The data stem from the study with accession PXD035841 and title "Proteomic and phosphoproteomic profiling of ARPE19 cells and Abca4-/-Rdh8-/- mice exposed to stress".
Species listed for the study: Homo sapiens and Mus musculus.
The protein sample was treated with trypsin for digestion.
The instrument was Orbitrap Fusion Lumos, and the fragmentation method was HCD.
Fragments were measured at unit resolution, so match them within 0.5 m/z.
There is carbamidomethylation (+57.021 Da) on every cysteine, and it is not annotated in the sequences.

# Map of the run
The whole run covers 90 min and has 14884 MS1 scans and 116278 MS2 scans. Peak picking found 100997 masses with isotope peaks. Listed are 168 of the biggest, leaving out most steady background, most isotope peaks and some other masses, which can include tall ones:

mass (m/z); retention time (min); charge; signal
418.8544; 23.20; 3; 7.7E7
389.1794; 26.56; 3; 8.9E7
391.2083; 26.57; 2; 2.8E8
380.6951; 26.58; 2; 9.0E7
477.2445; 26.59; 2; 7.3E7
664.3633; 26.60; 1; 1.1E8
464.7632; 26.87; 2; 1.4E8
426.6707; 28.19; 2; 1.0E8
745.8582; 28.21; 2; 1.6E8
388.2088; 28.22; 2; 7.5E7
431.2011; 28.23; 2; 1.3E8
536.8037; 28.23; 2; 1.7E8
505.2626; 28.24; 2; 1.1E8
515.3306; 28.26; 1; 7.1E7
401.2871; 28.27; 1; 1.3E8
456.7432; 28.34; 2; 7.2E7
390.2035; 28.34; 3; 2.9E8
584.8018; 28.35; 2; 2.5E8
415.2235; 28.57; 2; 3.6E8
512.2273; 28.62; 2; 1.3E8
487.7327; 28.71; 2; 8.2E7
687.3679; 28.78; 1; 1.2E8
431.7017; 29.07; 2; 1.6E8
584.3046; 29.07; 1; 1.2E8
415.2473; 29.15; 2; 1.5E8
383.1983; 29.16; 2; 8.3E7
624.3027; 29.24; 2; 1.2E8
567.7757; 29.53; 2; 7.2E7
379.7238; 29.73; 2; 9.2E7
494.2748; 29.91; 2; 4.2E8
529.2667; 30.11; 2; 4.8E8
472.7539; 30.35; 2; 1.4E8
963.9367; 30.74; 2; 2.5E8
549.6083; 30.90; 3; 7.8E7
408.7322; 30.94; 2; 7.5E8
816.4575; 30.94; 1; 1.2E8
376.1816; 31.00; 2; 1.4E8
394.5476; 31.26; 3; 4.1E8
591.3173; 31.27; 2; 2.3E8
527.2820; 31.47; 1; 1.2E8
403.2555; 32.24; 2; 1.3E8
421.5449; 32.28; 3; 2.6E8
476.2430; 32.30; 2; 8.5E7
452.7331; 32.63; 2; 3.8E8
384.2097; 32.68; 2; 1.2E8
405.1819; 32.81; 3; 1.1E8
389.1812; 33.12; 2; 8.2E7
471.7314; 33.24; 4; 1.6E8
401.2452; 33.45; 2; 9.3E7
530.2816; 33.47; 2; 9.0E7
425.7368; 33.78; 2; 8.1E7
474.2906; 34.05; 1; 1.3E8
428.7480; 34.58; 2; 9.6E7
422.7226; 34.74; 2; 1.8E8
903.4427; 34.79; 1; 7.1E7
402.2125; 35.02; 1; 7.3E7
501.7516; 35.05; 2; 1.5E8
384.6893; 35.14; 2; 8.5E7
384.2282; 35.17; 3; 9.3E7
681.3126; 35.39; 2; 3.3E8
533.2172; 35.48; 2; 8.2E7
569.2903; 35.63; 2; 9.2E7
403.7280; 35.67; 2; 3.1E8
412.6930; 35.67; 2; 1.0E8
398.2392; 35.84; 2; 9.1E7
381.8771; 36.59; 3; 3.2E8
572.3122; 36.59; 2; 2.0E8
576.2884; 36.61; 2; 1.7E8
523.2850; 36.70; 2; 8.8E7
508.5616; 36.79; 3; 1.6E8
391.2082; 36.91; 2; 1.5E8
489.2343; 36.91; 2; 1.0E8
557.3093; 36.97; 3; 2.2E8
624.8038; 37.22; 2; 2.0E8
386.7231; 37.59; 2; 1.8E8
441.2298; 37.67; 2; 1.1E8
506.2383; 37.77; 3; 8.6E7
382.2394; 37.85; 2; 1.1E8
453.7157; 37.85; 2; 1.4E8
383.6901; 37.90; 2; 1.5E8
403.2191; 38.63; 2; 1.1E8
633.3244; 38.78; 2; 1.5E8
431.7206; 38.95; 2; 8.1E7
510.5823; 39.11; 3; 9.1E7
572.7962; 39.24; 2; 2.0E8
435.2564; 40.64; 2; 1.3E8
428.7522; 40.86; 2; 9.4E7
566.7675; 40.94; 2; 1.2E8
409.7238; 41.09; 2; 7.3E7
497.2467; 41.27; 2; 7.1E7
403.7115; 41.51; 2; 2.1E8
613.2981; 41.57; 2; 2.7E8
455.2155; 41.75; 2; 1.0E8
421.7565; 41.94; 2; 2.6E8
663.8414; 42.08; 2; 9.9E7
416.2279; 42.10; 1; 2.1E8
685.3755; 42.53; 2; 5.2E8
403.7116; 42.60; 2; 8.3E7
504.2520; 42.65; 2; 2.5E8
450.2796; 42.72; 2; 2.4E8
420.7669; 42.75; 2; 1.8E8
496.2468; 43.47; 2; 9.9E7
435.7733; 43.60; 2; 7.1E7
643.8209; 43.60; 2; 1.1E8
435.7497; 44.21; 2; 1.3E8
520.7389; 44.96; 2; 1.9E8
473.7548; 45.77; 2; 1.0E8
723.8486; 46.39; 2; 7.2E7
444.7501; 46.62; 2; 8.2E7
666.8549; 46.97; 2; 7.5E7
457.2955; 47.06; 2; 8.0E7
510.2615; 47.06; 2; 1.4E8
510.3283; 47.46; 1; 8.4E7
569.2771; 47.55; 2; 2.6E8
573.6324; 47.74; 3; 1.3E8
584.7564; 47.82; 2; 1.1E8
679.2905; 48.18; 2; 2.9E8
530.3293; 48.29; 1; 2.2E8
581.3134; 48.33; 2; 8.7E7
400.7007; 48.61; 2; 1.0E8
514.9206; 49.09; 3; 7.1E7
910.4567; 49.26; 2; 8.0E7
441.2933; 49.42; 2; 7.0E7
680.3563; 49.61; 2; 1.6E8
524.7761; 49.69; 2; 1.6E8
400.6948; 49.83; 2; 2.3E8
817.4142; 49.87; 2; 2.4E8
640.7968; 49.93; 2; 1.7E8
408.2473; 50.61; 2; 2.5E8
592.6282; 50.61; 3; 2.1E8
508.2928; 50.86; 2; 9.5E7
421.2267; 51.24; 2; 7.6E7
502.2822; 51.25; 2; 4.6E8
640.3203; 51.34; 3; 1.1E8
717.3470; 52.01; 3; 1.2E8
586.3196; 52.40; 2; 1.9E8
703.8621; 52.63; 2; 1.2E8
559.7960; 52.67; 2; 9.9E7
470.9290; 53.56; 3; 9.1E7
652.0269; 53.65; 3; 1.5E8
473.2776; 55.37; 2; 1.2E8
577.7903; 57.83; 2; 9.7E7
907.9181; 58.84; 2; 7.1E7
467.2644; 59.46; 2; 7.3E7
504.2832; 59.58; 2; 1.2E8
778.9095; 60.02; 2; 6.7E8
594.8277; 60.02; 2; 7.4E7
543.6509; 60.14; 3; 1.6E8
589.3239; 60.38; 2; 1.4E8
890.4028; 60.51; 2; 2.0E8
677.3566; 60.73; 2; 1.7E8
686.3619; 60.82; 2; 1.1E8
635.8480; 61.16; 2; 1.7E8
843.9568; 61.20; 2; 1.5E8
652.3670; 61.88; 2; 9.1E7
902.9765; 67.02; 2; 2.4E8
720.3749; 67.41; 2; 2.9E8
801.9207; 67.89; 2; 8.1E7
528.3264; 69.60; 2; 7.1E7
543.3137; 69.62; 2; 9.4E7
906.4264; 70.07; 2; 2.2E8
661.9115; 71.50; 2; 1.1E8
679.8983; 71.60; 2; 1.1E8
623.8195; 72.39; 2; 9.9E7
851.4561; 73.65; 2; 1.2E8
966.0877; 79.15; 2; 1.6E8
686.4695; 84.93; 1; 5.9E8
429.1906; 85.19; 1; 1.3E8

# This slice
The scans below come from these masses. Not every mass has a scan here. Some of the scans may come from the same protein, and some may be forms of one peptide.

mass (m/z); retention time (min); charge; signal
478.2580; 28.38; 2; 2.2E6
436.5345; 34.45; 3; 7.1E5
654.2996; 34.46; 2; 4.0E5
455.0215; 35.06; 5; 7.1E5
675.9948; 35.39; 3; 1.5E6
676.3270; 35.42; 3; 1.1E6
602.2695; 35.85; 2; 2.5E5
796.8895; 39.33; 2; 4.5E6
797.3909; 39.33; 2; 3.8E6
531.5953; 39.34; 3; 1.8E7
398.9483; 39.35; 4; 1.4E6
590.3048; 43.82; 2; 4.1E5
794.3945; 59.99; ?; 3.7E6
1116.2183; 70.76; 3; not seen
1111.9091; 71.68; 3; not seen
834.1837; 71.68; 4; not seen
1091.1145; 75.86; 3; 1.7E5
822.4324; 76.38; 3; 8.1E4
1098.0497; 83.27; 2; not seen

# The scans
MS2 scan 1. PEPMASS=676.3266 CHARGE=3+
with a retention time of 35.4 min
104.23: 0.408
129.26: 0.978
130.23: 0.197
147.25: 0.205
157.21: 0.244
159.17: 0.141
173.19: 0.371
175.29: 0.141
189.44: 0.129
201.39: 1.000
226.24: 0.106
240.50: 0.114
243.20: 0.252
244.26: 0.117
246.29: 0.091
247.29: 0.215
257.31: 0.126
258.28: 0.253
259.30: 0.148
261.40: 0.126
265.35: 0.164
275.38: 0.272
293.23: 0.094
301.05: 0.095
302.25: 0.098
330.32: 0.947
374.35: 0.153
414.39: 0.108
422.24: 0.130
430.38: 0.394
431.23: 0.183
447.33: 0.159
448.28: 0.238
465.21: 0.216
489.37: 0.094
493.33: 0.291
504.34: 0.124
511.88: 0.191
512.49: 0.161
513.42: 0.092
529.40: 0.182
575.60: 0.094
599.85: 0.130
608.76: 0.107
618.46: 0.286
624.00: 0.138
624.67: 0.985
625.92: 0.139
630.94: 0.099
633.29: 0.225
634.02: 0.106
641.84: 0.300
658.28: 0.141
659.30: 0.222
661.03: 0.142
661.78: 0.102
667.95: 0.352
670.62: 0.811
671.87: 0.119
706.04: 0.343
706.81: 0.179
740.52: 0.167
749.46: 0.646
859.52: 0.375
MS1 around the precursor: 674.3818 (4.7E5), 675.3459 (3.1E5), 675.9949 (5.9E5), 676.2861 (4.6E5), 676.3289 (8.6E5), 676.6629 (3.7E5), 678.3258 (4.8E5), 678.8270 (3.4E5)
Fragment matches: 147.25 (y1 +K) | 275.38 (y2 +Q) | 489.37 (y4 +TI) | 618.46 (y5 +E) | 641.84 (y11²⁺) | 706.04 (y13²⁺ +AG) | 749.46 (y14²⁺ +S) | 624.67 (y18³⁺) | 157.21 (b2 +GV) | 257.31 (y2-H2O) | 258.28 (y2-NH3) | 129.26 (a2 or y1-H2O) | 104.23 (imm M)
Best candidate: GVMGGQSAGPQ(deam)HTEAETIQK
Assignment confidence: moderate, 65%
Protein: General vesicular transport factor p115 (Uso1, Q9Z1Z0), if the peptide is right

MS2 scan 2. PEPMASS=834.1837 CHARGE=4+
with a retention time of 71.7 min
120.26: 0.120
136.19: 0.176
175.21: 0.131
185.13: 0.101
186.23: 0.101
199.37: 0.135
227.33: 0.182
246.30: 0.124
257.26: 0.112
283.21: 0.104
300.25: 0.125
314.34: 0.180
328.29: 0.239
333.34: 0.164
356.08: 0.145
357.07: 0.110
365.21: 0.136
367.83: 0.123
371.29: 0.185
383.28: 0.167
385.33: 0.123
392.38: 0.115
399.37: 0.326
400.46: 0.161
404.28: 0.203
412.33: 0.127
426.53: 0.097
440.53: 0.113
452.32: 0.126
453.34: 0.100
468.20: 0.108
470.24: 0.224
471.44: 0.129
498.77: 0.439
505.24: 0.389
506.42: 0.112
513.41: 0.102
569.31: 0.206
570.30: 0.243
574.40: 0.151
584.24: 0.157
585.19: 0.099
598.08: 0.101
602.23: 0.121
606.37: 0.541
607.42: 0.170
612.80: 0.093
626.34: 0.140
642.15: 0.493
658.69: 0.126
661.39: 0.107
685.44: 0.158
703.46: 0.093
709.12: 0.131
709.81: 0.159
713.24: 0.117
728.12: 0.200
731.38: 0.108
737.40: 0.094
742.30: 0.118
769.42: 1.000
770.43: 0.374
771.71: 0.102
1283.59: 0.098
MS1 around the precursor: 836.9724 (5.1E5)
Fragment matches: 175.21 (y1 +R) | 246.30 (y2 +A) | 333.34 (y3 +S) | 404.28 (y4 +A) | 505.24 (y5 +T) | 606.37 (y6 +T) | 769.42 (y7 +Y) | 385.33 (y7²⁺) | 642.15 (y12²⁺) | 685.44 (y13²⁺ +S) | 257.26 (b4) | 328.29 (b5 +A) | 399.37 (b6 +A) | 569.31 (b8 +VA) | 626.34 (b9 +G) | 1283.59 (b27²⁺) | 300.25 (a5) | 371.29 (a6) | 136.19 (imm Y) | 506.42 (y5 iso1) | 607.42 (y6 iso1) | 770.43 (y7 iso1)
Best candidate: GGAAAAVAGLECASLLDKPVLSPESSIYTTASAR
Assignment confidence: strong, 90%
Protein: Potassium voltage-gated channel subfamily B member 1 (Kcnb1, Q03717)

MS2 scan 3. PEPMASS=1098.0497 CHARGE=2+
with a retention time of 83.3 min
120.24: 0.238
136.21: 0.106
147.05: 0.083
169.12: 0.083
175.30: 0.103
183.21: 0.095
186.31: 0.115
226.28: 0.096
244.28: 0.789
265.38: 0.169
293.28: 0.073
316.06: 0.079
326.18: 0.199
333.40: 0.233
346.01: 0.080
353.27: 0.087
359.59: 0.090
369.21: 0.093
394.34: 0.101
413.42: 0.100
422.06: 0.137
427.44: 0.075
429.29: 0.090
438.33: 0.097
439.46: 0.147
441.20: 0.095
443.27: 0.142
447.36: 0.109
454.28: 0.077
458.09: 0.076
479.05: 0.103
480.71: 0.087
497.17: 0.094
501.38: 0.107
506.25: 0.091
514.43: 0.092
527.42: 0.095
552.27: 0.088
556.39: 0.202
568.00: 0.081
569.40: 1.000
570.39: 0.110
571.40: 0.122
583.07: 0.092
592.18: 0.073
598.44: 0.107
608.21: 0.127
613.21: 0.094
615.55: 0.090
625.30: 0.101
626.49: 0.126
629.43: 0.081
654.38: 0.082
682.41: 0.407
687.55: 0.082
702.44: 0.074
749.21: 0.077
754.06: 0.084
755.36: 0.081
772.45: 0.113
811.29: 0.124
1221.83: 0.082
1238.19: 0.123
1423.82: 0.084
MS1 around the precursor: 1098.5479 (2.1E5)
Fragment matches: 147.05 (y1 +K) | 244.28 (y2 +P) | 569.40 (y5 +PID) | 682.41 (y6 +L) | 1423.82 (y13) | 293.28 (b2 +EY) | 497.17 (b4 +FG) | 625.30 (b5 +Q) | 772.45 (b6 +F) | 226.28 (y2-H2O) | 454.28 (y4-H2O) | 422.06 (b3-H2O) | 608.21 (b5-NH3) | 755.36 (b6-NH3) | 265.38 (a2) | 811.29 (b7-H2O or y7) | 120.24 (imm F) | 136.21 (imm Y) | 570.39 (y5 iso1)
Best candidate: EYFGQFGEIEAIELPIDPK
Assignment confidence: very strong, 99%
Protein: Heterogeneous nuclear ribonucleoprotein A/B (Hnrnpab, Q99020)

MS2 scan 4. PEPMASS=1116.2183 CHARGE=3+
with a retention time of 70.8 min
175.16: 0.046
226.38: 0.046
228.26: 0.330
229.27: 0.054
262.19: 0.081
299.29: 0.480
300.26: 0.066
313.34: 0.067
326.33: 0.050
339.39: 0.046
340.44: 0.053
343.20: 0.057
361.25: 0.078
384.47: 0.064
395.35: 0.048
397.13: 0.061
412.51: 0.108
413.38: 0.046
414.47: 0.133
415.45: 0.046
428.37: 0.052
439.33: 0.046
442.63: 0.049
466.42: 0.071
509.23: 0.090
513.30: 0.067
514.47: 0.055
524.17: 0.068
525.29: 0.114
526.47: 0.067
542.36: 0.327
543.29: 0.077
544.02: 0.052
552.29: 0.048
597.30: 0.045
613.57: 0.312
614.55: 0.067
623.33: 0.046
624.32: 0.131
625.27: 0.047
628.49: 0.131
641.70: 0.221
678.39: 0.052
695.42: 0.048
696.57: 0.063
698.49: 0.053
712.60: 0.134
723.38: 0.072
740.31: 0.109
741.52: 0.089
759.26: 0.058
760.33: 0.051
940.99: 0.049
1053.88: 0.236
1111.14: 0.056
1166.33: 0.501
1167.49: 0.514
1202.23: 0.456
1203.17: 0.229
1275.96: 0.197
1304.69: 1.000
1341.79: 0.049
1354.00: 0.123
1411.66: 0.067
Fragment matches: 175.16 (y1 +R) | 542.36 (y5) | 613.57 (y6 +A) | 712.60 (y7 +V) | 1053.88 (y10 +LPM) | 1166.33 (y23²⁺) | 228.26 (b2 +VQ) | 299.29 (b3 +A) | 412.51 (b4 +L) | 641.70 (b6 +ND) | 428.37 (y4-NH3) | 395.35 (b4-NH3) | 624.32 (b6-NH3) | 384.47 (a4) | 543.29 (y5 iso1) | 614.55 (y6 iso1) | 625.27 (b6-NH3 iso1)
Best candidate: VQALNDVGFAPEPAAVMGHSGEDLPMVAPGNVR isolated at M+1
Assignment confidence: weak, 55%
Protein: Neuronal cell adhesion molecule (Nrcam, Q810U4), if the peptide is right

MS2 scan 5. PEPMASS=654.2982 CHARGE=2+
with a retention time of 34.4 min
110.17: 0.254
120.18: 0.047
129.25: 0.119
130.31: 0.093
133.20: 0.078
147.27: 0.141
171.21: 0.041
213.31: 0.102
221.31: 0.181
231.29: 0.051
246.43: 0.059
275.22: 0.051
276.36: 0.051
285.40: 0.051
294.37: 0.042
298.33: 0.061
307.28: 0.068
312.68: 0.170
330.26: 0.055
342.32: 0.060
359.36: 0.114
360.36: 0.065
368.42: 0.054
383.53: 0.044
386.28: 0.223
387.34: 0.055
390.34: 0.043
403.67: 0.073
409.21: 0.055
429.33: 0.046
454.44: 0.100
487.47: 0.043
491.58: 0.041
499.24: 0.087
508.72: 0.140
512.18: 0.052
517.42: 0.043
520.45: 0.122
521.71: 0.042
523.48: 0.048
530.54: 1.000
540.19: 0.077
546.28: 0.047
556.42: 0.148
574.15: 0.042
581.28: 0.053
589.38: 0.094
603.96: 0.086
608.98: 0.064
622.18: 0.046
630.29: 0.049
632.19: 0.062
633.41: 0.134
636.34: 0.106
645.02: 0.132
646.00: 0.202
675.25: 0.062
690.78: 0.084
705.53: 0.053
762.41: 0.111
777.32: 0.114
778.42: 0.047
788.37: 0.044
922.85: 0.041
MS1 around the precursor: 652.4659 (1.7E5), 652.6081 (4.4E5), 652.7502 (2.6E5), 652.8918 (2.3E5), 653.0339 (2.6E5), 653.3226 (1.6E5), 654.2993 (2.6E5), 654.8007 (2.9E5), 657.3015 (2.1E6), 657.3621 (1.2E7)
Fragment matches: 147.27 (y1 +K) | 520.45 (y4 +CNV) | 633.41 (y5 +I) | 762.41 (y6 +E) | 530.54 (y8²⁺ +HC) | 603.96 (y9²⁺ +F) | 386.28 (b3 +TFH) | 546.28 (b4 +C) | 675.25 (b5 +E) | 788.37 (b6 +I) | 129.25 (y1-H2O) | 342.32 (y3-H2O) | 231.29 (b2-H2O) | 221.31 (a2) | 110.17 (imm H) | 120.18 (imm F) | 387.34 (b3 iso1)
Best candidate: TFHCEICNVK
Assignment confidence: very strong, 99%
Protein: Zinc finger protein 385A (Znf385a, Q8VD12)

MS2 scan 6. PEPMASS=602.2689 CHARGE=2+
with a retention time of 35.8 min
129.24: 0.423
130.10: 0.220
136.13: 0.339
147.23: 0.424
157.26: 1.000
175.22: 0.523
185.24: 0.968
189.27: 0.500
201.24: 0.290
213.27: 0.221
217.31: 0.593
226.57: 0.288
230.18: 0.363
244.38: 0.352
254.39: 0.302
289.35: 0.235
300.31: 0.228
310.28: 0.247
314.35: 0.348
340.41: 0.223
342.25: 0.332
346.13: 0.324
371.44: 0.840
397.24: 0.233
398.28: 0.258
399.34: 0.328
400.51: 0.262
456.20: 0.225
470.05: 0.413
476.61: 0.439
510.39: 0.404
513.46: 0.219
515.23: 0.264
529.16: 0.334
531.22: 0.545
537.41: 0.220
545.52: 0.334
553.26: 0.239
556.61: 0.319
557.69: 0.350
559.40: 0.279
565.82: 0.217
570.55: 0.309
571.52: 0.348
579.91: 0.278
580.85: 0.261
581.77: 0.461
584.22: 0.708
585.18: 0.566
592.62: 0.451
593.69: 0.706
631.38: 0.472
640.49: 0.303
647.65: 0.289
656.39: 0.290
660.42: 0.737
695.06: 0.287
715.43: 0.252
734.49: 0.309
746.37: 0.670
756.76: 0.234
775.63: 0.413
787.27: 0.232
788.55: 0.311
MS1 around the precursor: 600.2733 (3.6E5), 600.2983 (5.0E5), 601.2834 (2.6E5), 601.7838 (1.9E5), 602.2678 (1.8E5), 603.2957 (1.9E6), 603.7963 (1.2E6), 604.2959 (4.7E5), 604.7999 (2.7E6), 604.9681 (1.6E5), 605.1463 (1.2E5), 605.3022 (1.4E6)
Fragment matches: 175.22 (y1 +R) | 371.44 (y3 +PV) | 531.22 (y4 +C) | 660.42 (y5 +E) | 775.63 (y6 +D) | 510.39 (y8²⁺ +ED) | 185.24 (b2 +LA) | 314.35 (b3 +E) | 513.46 (y4-H2O) | 157.26 (a2) | 593.69 (parent-H2O²⁺)
Best candidate: LAEDDECPVR
Assignment confidence: very strong, 99%
Protein: Coiled-coil domain-containing protein 117 (Ccdc117, Q6PB51)

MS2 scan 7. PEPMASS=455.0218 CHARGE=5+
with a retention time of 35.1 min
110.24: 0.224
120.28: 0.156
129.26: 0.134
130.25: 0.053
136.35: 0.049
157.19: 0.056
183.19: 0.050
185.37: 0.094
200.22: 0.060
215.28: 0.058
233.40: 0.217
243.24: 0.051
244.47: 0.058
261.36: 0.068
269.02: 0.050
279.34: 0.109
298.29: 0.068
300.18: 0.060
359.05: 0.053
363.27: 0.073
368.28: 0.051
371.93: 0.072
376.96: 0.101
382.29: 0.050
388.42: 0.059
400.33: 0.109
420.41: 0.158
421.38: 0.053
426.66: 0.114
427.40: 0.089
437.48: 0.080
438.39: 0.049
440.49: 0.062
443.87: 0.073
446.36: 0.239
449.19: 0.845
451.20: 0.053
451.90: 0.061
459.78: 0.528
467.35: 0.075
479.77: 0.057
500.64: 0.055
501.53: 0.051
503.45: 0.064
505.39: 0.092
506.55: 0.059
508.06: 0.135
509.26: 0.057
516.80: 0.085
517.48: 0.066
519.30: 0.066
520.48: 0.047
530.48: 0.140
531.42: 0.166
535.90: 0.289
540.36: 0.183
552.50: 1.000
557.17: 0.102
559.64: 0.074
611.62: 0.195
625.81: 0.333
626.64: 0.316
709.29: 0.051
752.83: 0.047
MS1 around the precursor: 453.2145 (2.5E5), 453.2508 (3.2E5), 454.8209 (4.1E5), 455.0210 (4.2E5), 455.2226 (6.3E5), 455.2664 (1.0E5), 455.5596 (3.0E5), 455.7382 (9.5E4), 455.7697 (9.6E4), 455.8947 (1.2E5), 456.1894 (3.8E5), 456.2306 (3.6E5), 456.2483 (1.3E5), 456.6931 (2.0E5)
Fragment matches: 363.27 (y3 +STR) | 420.41 (y4 +G) | 557.17 (y5 +H) | 279.34 (y5²⁺) | 400.33 (y9²⁺) | 449.19 (y10²⁺ +P) | 505.39 (y11²⁺ +L) | 426.66 (y13³⁺ +HM) | 459.78 (y14³⁺ +V) | 530.48 (y16³⁺ +PD) | 243.24 (b2 +LE) | 110.24 (imm H) | 421.38 (y4 iso1)
Best candidate: LENHTSPDVHMLPGGGAHGSTR isolated at M+1
Assignment confidence: very strong, 98%
Protein: Potassium voltage-gated channel subfamily B member 1 (Kcnb1, Q03717)

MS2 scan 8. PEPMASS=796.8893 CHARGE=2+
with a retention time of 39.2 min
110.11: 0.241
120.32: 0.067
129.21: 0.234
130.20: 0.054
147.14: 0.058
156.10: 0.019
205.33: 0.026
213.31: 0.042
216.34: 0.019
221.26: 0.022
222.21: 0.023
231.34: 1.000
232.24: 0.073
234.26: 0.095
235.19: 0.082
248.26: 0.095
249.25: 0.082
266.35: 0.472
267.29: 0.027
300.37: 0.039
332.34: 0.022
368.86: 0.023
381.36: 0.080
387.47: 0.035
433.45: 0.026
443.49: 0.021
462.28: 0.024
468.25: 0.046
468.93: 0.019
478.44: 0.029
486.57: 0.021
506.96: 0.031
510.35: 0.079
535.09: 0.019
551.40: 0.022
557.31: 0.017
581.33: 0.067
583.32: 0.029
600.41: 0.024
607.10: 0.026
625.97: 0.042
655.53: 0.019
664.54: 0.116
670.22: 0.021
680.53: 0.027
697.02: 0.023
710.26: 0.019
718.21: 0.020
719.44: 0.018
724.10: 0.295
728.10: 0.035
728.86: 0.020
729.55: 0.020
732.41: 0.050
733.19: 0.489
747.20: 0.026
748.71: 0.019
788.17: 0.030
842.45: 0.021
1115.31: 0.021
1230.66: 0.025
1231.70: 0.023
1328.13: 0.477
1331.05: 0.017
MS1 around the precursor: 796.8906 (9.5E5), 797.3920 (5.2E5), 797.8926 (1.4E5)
Fragment matches: 147.14 (y1 +K) | 234.26 (y2 +S) | 381.36 (y3 +F) | 510.35 (y4 +E) | 581.33 (y5 +A) | 842.45 (y7 +NF) | 1230.66 (y11) | 664.54 (y12²⁺ +P) | 733.19 (y13²⁺ +H) | 266.35 (b2 +KH) | 478.44 (b4 +PD) | 129.21 (y1-H2O) | 248.26 (b2-H2O) | 724.10 (b13²⁺ or y13-H2O²⁺) | 788.17 (parent-H2O²⁺) | 110.11 (imm H) | 120.32 (imm F) | 1231.70 (y11 iso1)
Best candidate: KHPDSSVNFAEFSK
Assignment confidence: very strong, 99%
Protein: High mobility group protein B2 (Hmgb2, P30681)

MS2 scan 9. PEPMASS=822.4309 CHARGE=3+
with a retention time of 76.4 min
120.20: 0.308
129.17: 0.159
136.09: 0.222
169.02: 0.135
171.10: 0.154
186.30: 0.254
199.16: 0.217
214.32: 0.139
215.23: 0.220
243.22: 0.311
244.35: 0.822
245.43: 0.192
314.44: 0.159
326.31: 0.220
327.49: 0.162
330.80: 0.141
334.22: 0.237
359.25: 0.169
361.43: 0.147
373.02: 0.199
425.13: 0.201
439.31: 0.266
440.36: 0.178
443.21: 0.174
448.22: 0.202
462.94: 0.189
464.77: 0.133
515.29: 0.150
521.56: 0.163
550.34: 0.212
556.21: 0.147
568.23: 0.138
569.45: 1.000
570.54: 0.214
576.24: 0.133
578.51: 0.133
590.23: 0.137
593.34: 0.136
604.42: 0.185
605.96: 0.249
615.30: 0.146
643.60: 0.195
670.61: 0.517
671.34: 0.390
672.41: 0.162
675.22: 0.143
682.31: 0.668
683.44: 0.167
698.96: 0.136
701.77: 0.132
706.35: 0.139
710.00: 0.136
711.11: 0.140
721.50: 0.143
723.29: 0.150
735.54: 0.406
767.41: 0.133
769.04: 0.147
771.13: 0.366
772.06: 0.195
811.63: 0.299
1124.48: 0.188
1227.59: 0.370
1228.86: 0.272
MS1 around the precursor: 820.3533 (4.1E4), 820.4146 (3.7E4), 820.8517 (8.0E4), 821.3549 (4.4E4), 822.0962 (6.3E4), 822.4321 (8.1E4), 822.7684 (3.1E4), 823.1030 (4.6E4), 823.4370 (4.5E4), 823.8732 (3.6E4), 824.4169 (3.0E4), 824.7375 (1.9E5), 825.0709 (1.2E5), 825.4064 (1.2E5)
Fragment matches: 244.35 (y2 +PK) | 359.25 (y3 +D) | 569.45 (y5 +PI) | 682.31 (y6 +L) | 811.63 (y7 +E) | 462.94 (y8²⁺ +I) | 521.56 (b8²⁺) | 1227.59 (b10 +GE) | 670.61 (b11²⁺ +I) | 735.54 (b12²⁺ +E) | 771.13 (b13²⁺ +A) | 129.17 (y1-H2O) | 120.20 (imm F) | 136.09 (imm Y) | 570.54 (y5 iso1) | 683.44 (y6 iso1)
Best candidate: IREYFGQFGEIEAIELPIDPK isolated at M+1
Assignment confidence: moderate, 80%
Alternatives: IREYFGQ(deam)FGEIEAIELPIDPK (very weak, 5%)
Protein: Heterogeneous nuclear ribonucleoprotein A/B (Hnrnpab, Q99020)

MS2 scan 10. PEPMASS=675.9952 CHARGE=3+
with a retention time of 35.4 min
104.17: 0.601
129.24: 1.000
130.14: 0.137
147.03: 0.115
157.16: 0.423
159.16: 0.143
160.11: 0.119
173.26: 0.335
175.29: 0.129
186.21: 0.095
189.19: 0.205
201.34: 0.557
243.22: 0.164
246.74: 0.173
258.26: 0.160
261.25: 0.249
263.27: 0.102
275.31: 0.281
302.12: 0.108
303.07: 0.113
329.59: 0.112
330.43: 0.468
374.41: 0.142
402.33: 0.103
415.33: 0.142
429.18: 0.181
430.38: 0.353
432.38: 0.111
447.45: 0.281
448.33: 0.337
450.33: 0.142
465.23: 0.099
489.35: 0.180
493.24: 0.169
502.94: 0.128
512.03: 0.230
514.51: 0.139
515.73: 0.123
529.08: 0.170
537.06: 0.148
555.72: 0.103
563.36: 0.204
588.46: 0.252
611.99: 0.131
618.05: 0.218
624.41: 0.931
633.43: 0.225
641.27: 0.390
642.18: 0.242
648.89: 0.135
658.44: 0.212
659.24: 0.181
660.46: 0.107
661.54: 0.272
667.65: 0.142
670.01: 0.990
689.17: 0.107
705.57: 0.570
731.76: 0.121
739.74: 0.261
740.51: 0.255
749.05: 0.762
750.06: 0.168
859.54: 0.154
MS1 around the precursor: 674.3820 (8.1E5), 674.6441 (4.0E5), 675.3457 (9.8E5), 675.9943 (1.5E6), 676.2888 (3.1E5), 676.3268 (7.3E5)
Fragment matches: 147.03 (y1 +K) | 275.31 (y2 +Q) | 489.35 (y4 +TI) | 641.27 (y11²⁺) | 705.57 (y13²⁺ +AG) | 749.05 (y14²⁺ +S) | 624.41 (y18³⁺) | 157.16 (b2 +GV) | 402.33 (b5 +MGG) | 129.24 (a2 or y1-H2O) | 104.17 (imm M)
Best candidate: GVMGGQSAGPQHTEAETIQK
Assignment confidence: very strong, 99%
Protein: General vesicular transport factor p115 (Uso1, Q9Z1Z0)

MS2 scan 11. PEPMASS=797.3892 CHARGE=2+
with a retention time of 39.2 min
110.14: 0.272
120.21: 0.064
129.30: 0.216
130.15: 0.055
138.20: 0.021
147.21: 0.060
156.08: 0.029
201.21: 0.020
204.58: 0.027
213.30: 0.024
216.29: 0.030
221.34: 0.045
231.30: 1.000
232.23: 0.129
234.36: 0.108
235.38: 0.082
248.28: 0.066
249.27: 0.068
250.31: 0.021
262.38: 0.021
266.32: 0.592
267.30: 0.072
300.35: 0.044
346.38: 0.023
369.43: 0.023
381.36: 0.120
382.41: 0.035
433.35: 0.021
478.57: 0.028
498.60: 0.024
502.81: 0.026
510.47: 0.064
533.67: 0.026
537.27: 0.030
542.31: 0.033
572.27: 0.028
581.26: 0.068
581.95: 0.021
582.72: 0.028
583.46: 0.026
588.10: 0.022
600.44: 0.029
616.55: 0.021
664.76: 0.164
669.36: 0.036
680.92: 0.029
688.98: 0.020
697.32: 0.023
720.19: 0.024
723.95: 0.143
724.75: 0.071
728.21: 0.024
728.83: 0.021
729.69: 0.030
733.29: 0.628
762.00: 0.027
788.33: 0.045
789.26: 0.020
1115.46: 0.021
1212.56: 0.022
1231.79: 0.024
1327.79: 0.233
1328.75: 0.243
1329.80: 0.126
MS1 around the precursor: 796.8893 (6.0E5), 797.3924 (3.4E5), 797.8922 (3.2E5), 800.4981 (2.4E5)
Fragment matches: 147.21 (y1 +K) | 234.36 (y2 +S) | 381.36 (y3 +F) | 510.47 (y4 +E) | 1327.79 (y12) | 664.76 (y12²⁺) | 733.29 (y13²⁺ +H) | 266.32 (b2 +KH) | 129.30 (y1-H2O) | 216.29 (y2-H2O) | 248.28 (b2-H2O) | 249.27 (b2-NH3) | 346.38 (b3-NH3) | 723.95 (b13²⁺ or y13-H2O²⁺) | 110.14 (imm H) | 120.21 (imm F) | 382.41 (y3 iso1) | 1328.75 (y12 iso1)
Best candidate: KHPDSSVNFAEFSK isolated at M+1
Assignment confidence: strong, 90%
Protein: High mobility group protein B2 (Hmgb2, P30681)

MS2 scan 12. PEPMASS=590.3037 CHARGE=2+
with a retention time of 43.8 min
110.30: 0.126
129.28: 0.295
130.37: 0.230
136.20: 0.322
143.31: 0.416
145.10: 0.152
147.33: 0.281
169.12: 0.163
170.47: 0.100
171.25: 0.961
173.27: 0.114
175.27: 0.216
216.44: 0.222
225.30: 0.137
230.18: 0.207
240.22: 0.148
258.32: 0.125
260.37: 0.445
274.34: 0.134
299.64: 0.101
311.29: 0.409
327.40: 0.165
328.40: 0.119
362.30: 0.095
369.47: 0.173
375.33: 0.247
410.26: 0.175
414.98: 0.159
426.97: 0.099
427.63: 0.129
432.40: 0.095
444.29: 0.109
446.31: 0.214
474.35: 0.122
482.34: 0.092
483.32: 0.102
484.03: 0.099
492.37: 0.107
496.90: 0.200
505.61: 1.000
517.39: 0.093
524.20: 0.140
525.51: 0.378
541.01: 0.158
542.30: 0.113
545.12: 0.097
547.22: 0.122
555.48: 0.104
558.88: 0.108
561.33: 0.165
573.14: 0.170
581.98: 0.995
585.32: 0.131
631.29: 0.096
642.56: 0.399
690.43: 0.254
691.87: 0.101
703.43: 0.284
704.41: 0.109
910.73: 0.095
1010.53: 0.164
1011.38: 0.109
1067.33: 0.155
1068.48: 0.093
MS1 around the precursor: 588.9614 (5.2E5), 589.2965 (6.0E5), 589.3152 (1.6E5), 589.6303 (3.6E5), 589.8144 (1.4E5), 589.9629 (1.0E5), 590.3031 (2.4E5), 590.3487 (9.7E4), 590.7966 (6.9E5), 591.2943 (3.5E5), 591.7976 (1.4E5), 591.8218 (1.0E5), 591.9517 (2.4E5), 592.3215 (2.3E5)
Fragment matches: 175.27 (y1 +R) | 446.31 (y4 +GTI) | 561.33 (y5 +D) | 690.43 (y6 +E) | 505.61 (y9²⁺ +VGY) | 171.25 (b2 +AV) | 327.40 (b4 +VG) | 143.31 (a2) | 136.20 (imm Y)
Best candidate: AVVGYEDGTIR
Assignment confidence: strong, 85%
Protein: Angio-associated migratory cell protein (Aamp, J3QN89)

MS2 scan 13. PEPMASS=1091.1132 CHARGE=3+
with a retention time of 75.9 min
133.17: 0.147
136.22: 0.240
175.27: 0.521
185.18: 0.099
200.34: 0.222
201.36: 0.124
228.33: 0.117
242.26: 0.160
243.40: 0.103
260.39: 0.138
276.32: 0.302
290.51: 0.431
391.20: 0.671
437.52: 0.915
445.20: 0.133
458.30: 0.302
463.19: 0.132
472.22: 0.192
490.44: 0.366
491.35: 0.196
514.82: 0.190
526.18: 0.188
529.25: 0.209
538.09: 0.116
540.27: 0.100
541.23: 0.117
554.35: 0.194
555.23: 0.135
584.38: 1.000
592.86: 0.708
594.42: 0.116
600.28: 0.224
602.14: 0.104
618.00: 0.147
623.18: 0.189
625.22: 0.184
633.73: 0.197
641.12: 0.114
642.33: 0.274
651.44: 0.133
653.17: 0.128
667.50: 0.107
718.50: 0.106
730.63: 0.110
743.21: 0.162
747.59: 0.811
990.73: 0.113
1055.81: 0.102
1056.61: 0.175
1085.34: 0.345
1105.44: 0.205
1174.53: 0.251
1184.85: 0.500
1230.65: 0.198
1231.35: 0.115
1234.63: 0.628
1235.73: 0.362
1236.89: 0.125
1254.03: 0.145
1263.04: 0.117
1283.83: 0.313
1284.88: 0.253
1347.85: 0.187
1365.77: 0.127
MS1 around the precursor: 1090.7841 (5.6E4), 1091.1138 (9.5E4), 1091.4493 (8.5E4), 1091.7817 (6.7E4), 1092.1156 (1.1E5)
Fragment matches: 175.27 (y1 +R) | 290.51 (y2 +D) | 437.52 (y3 +F) | 584.38 (y4 +F) | 747.59 (y5 +Y) | 990.73 (y7 +NE) | 1105.44 (y8 +D) | 1234.63 (y9 +E) | 618.00 (y9²⁺) | 1347.85 (y10 +L) | 276.32 (b2 +DC) | 1056.61 (b9) | 1184.85 (b10 +Q) | 592.86 (b10²⁺) | 1283.83 (b11 +V) | 730.63 (y5-NH3) | 136.22 (imm Y) | 1235.73 (y9 iso1) | 1284.88 (b11 iso1)
Best candidate: DCNTHDSLLQVCDDYSLEDNEYFFDR isolated at M+1
Assignment confidence: strong, 85%
Protein: Potassium voltage-gated channel subfamily B member 1 (Kcnb1, Q03717)

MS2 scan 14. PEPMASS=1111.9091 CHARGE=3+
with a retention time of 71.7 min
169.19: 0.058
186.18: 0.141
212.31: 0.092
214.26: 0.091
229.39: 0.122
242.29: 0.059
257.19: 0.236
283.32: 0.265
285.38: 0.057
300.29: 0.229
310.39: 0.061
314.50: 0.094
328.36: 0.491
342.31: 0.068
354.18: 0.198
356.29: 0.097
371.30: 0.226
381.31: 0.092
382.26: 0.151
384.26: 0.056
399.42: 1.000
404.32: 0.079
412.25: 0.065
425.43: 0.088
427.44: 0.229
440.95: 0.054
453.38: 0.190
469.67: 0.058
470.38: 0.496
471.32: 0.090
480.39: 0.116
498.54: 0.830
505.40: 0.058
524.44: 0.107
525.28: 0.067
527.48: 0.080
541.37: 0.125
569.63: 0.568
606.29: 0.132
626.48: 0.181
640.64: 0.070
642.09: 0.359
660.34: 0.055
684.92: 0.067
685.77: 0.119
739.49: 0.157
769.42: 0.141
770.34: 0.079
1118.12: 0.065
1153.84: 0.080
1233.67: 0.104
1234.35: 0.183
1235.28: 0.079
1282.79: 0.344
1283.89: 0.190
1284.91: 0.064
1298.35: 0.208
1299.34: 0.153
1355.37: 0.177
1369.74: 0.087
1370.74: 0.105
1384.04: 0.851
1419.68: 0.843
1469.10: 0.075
The same neutral mass as scan 2, at another charge and at about the same time. The peaks in common include scan 2's b8, b9, y4, y5, y6, y7, y12²⁺ and y13²⁺.
Fragment matches: 404.32 (y4) | 505.40 (y5 +T) | 606.29 (y6 +T) | 769.42 (y7 +Y) | 1282.79 (y12) | 642.09 (y12²⁺) | 1369.74 (y13 +S) | 685.77 (y13²⁺) | 1118.12 (y21²⁺) | 1153.84 (y22²⁺ +A) | 1233.67 (y23²⁺ +C) | 1298.35 (y24²⁺ +E) | 186.18 (b3 +GGA) | 257.19 (b4 +A) | 328.36 (b5 +A) | 399.42 (b6 +A) | 498.54 (b7 +V) | 569.63 (b8 +A) | 285.38 (b8²⁺) | 626.48 (b9 +G) | 739.49 (b10 +L) | 310.39 (b5-H2O) | 381.31 (b6-H2O) | 480.39 (b7-H2O) | 300.29 (a5) | 371.30 (a6) | 470.38 (a7) | 229.39 (y2-NH3 or a4) | 770.34 (y7 iso1) | 1283.89 (y12 iso1)
Best candidate: GGAAAAVAGLECASLLDKPVLSPESSIYTTASAR
Assignment confidence: very strong, 99%
Protein: Potassium voltage-gated channel subfamily B member 1 (Kcnb1, Q03717)

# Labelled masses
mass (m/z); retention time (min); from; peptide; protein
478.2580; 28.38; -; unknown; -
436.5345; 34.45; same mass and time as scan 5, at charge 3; TFHCEICNVK; Znf385a
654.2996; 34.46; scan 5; TFHCEICNVK; Znf385a
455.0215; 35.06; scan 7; LENHTSPDVHMLPGGGAHGSTR isolated at M+1; Kcnb1
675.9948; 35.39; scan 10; GVMGGQSAGPQHTEAETIQK; Uso1
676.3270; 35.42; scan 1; GVMGGQSAGPQ(deam)HTEAETIQK (uncertain); Uso1, if the peptide is right
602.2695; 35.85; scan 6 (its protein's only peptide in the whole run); LAEDDECPVR; Ccdc117 (rests on one peptide)
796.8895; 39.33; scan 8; KHPDSSVNFAEFSK; Hmgb2
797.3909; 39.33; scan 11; KHPDSSVNFAEFSK isolated at M+1; Hmgb2
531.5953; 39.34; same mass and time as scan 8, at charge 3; KHPDSSVNFAEFSK; Hmgb2
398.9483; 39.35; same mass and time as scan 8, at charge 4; KHPDSSVNFAEFSK; Hmgb2
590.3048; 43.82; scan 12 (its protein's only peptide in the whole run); AVVGYEDGTIR; Aamp (rests on one peptide)
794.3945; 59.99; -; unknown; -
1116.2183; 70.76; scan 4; VQALNDVGFAPEPAAVMGHSGEDLPMVAPGNVR isolated at M+1 (uncertain); Nrcam, if the peptide is right
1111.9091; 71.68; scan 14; GGAAAAVAGLECASLLDKPVLSPESSIYTTASAR; Kcnb1
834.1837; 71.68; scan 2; GGAAAAVAGLECASLLDKPVLSPESSIYTTASAR; Kcnb1
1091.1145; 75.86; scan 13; DCNTHDSLLQVCDDYSLEDNEYFFDR isolated at M+1; Kcnb1
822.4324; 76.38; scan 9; IREYFGQFGEIEAIELPIDPK isolated at M+1 (modification uncertain); Hnrnpab
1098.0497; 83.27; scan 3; EYFGQFGEIEAIELPIDPK; Hnrnpab

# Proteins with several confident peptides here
- Scans 2, 7, 13 and 14: 3 peptides of Potassium voltage-gated channel subfamily B member 1 (Kcnb1, Q03717). These scans cover residues 62-87, 698-731 and 832-853 of its 857 residues.
- Scans 3 and 9: 2 peptides of Heterogeneous nuclear ribonucleoprotein A/B (Hnrnpab, Q99020). These scans cover residues 175-195 of its 285 residues.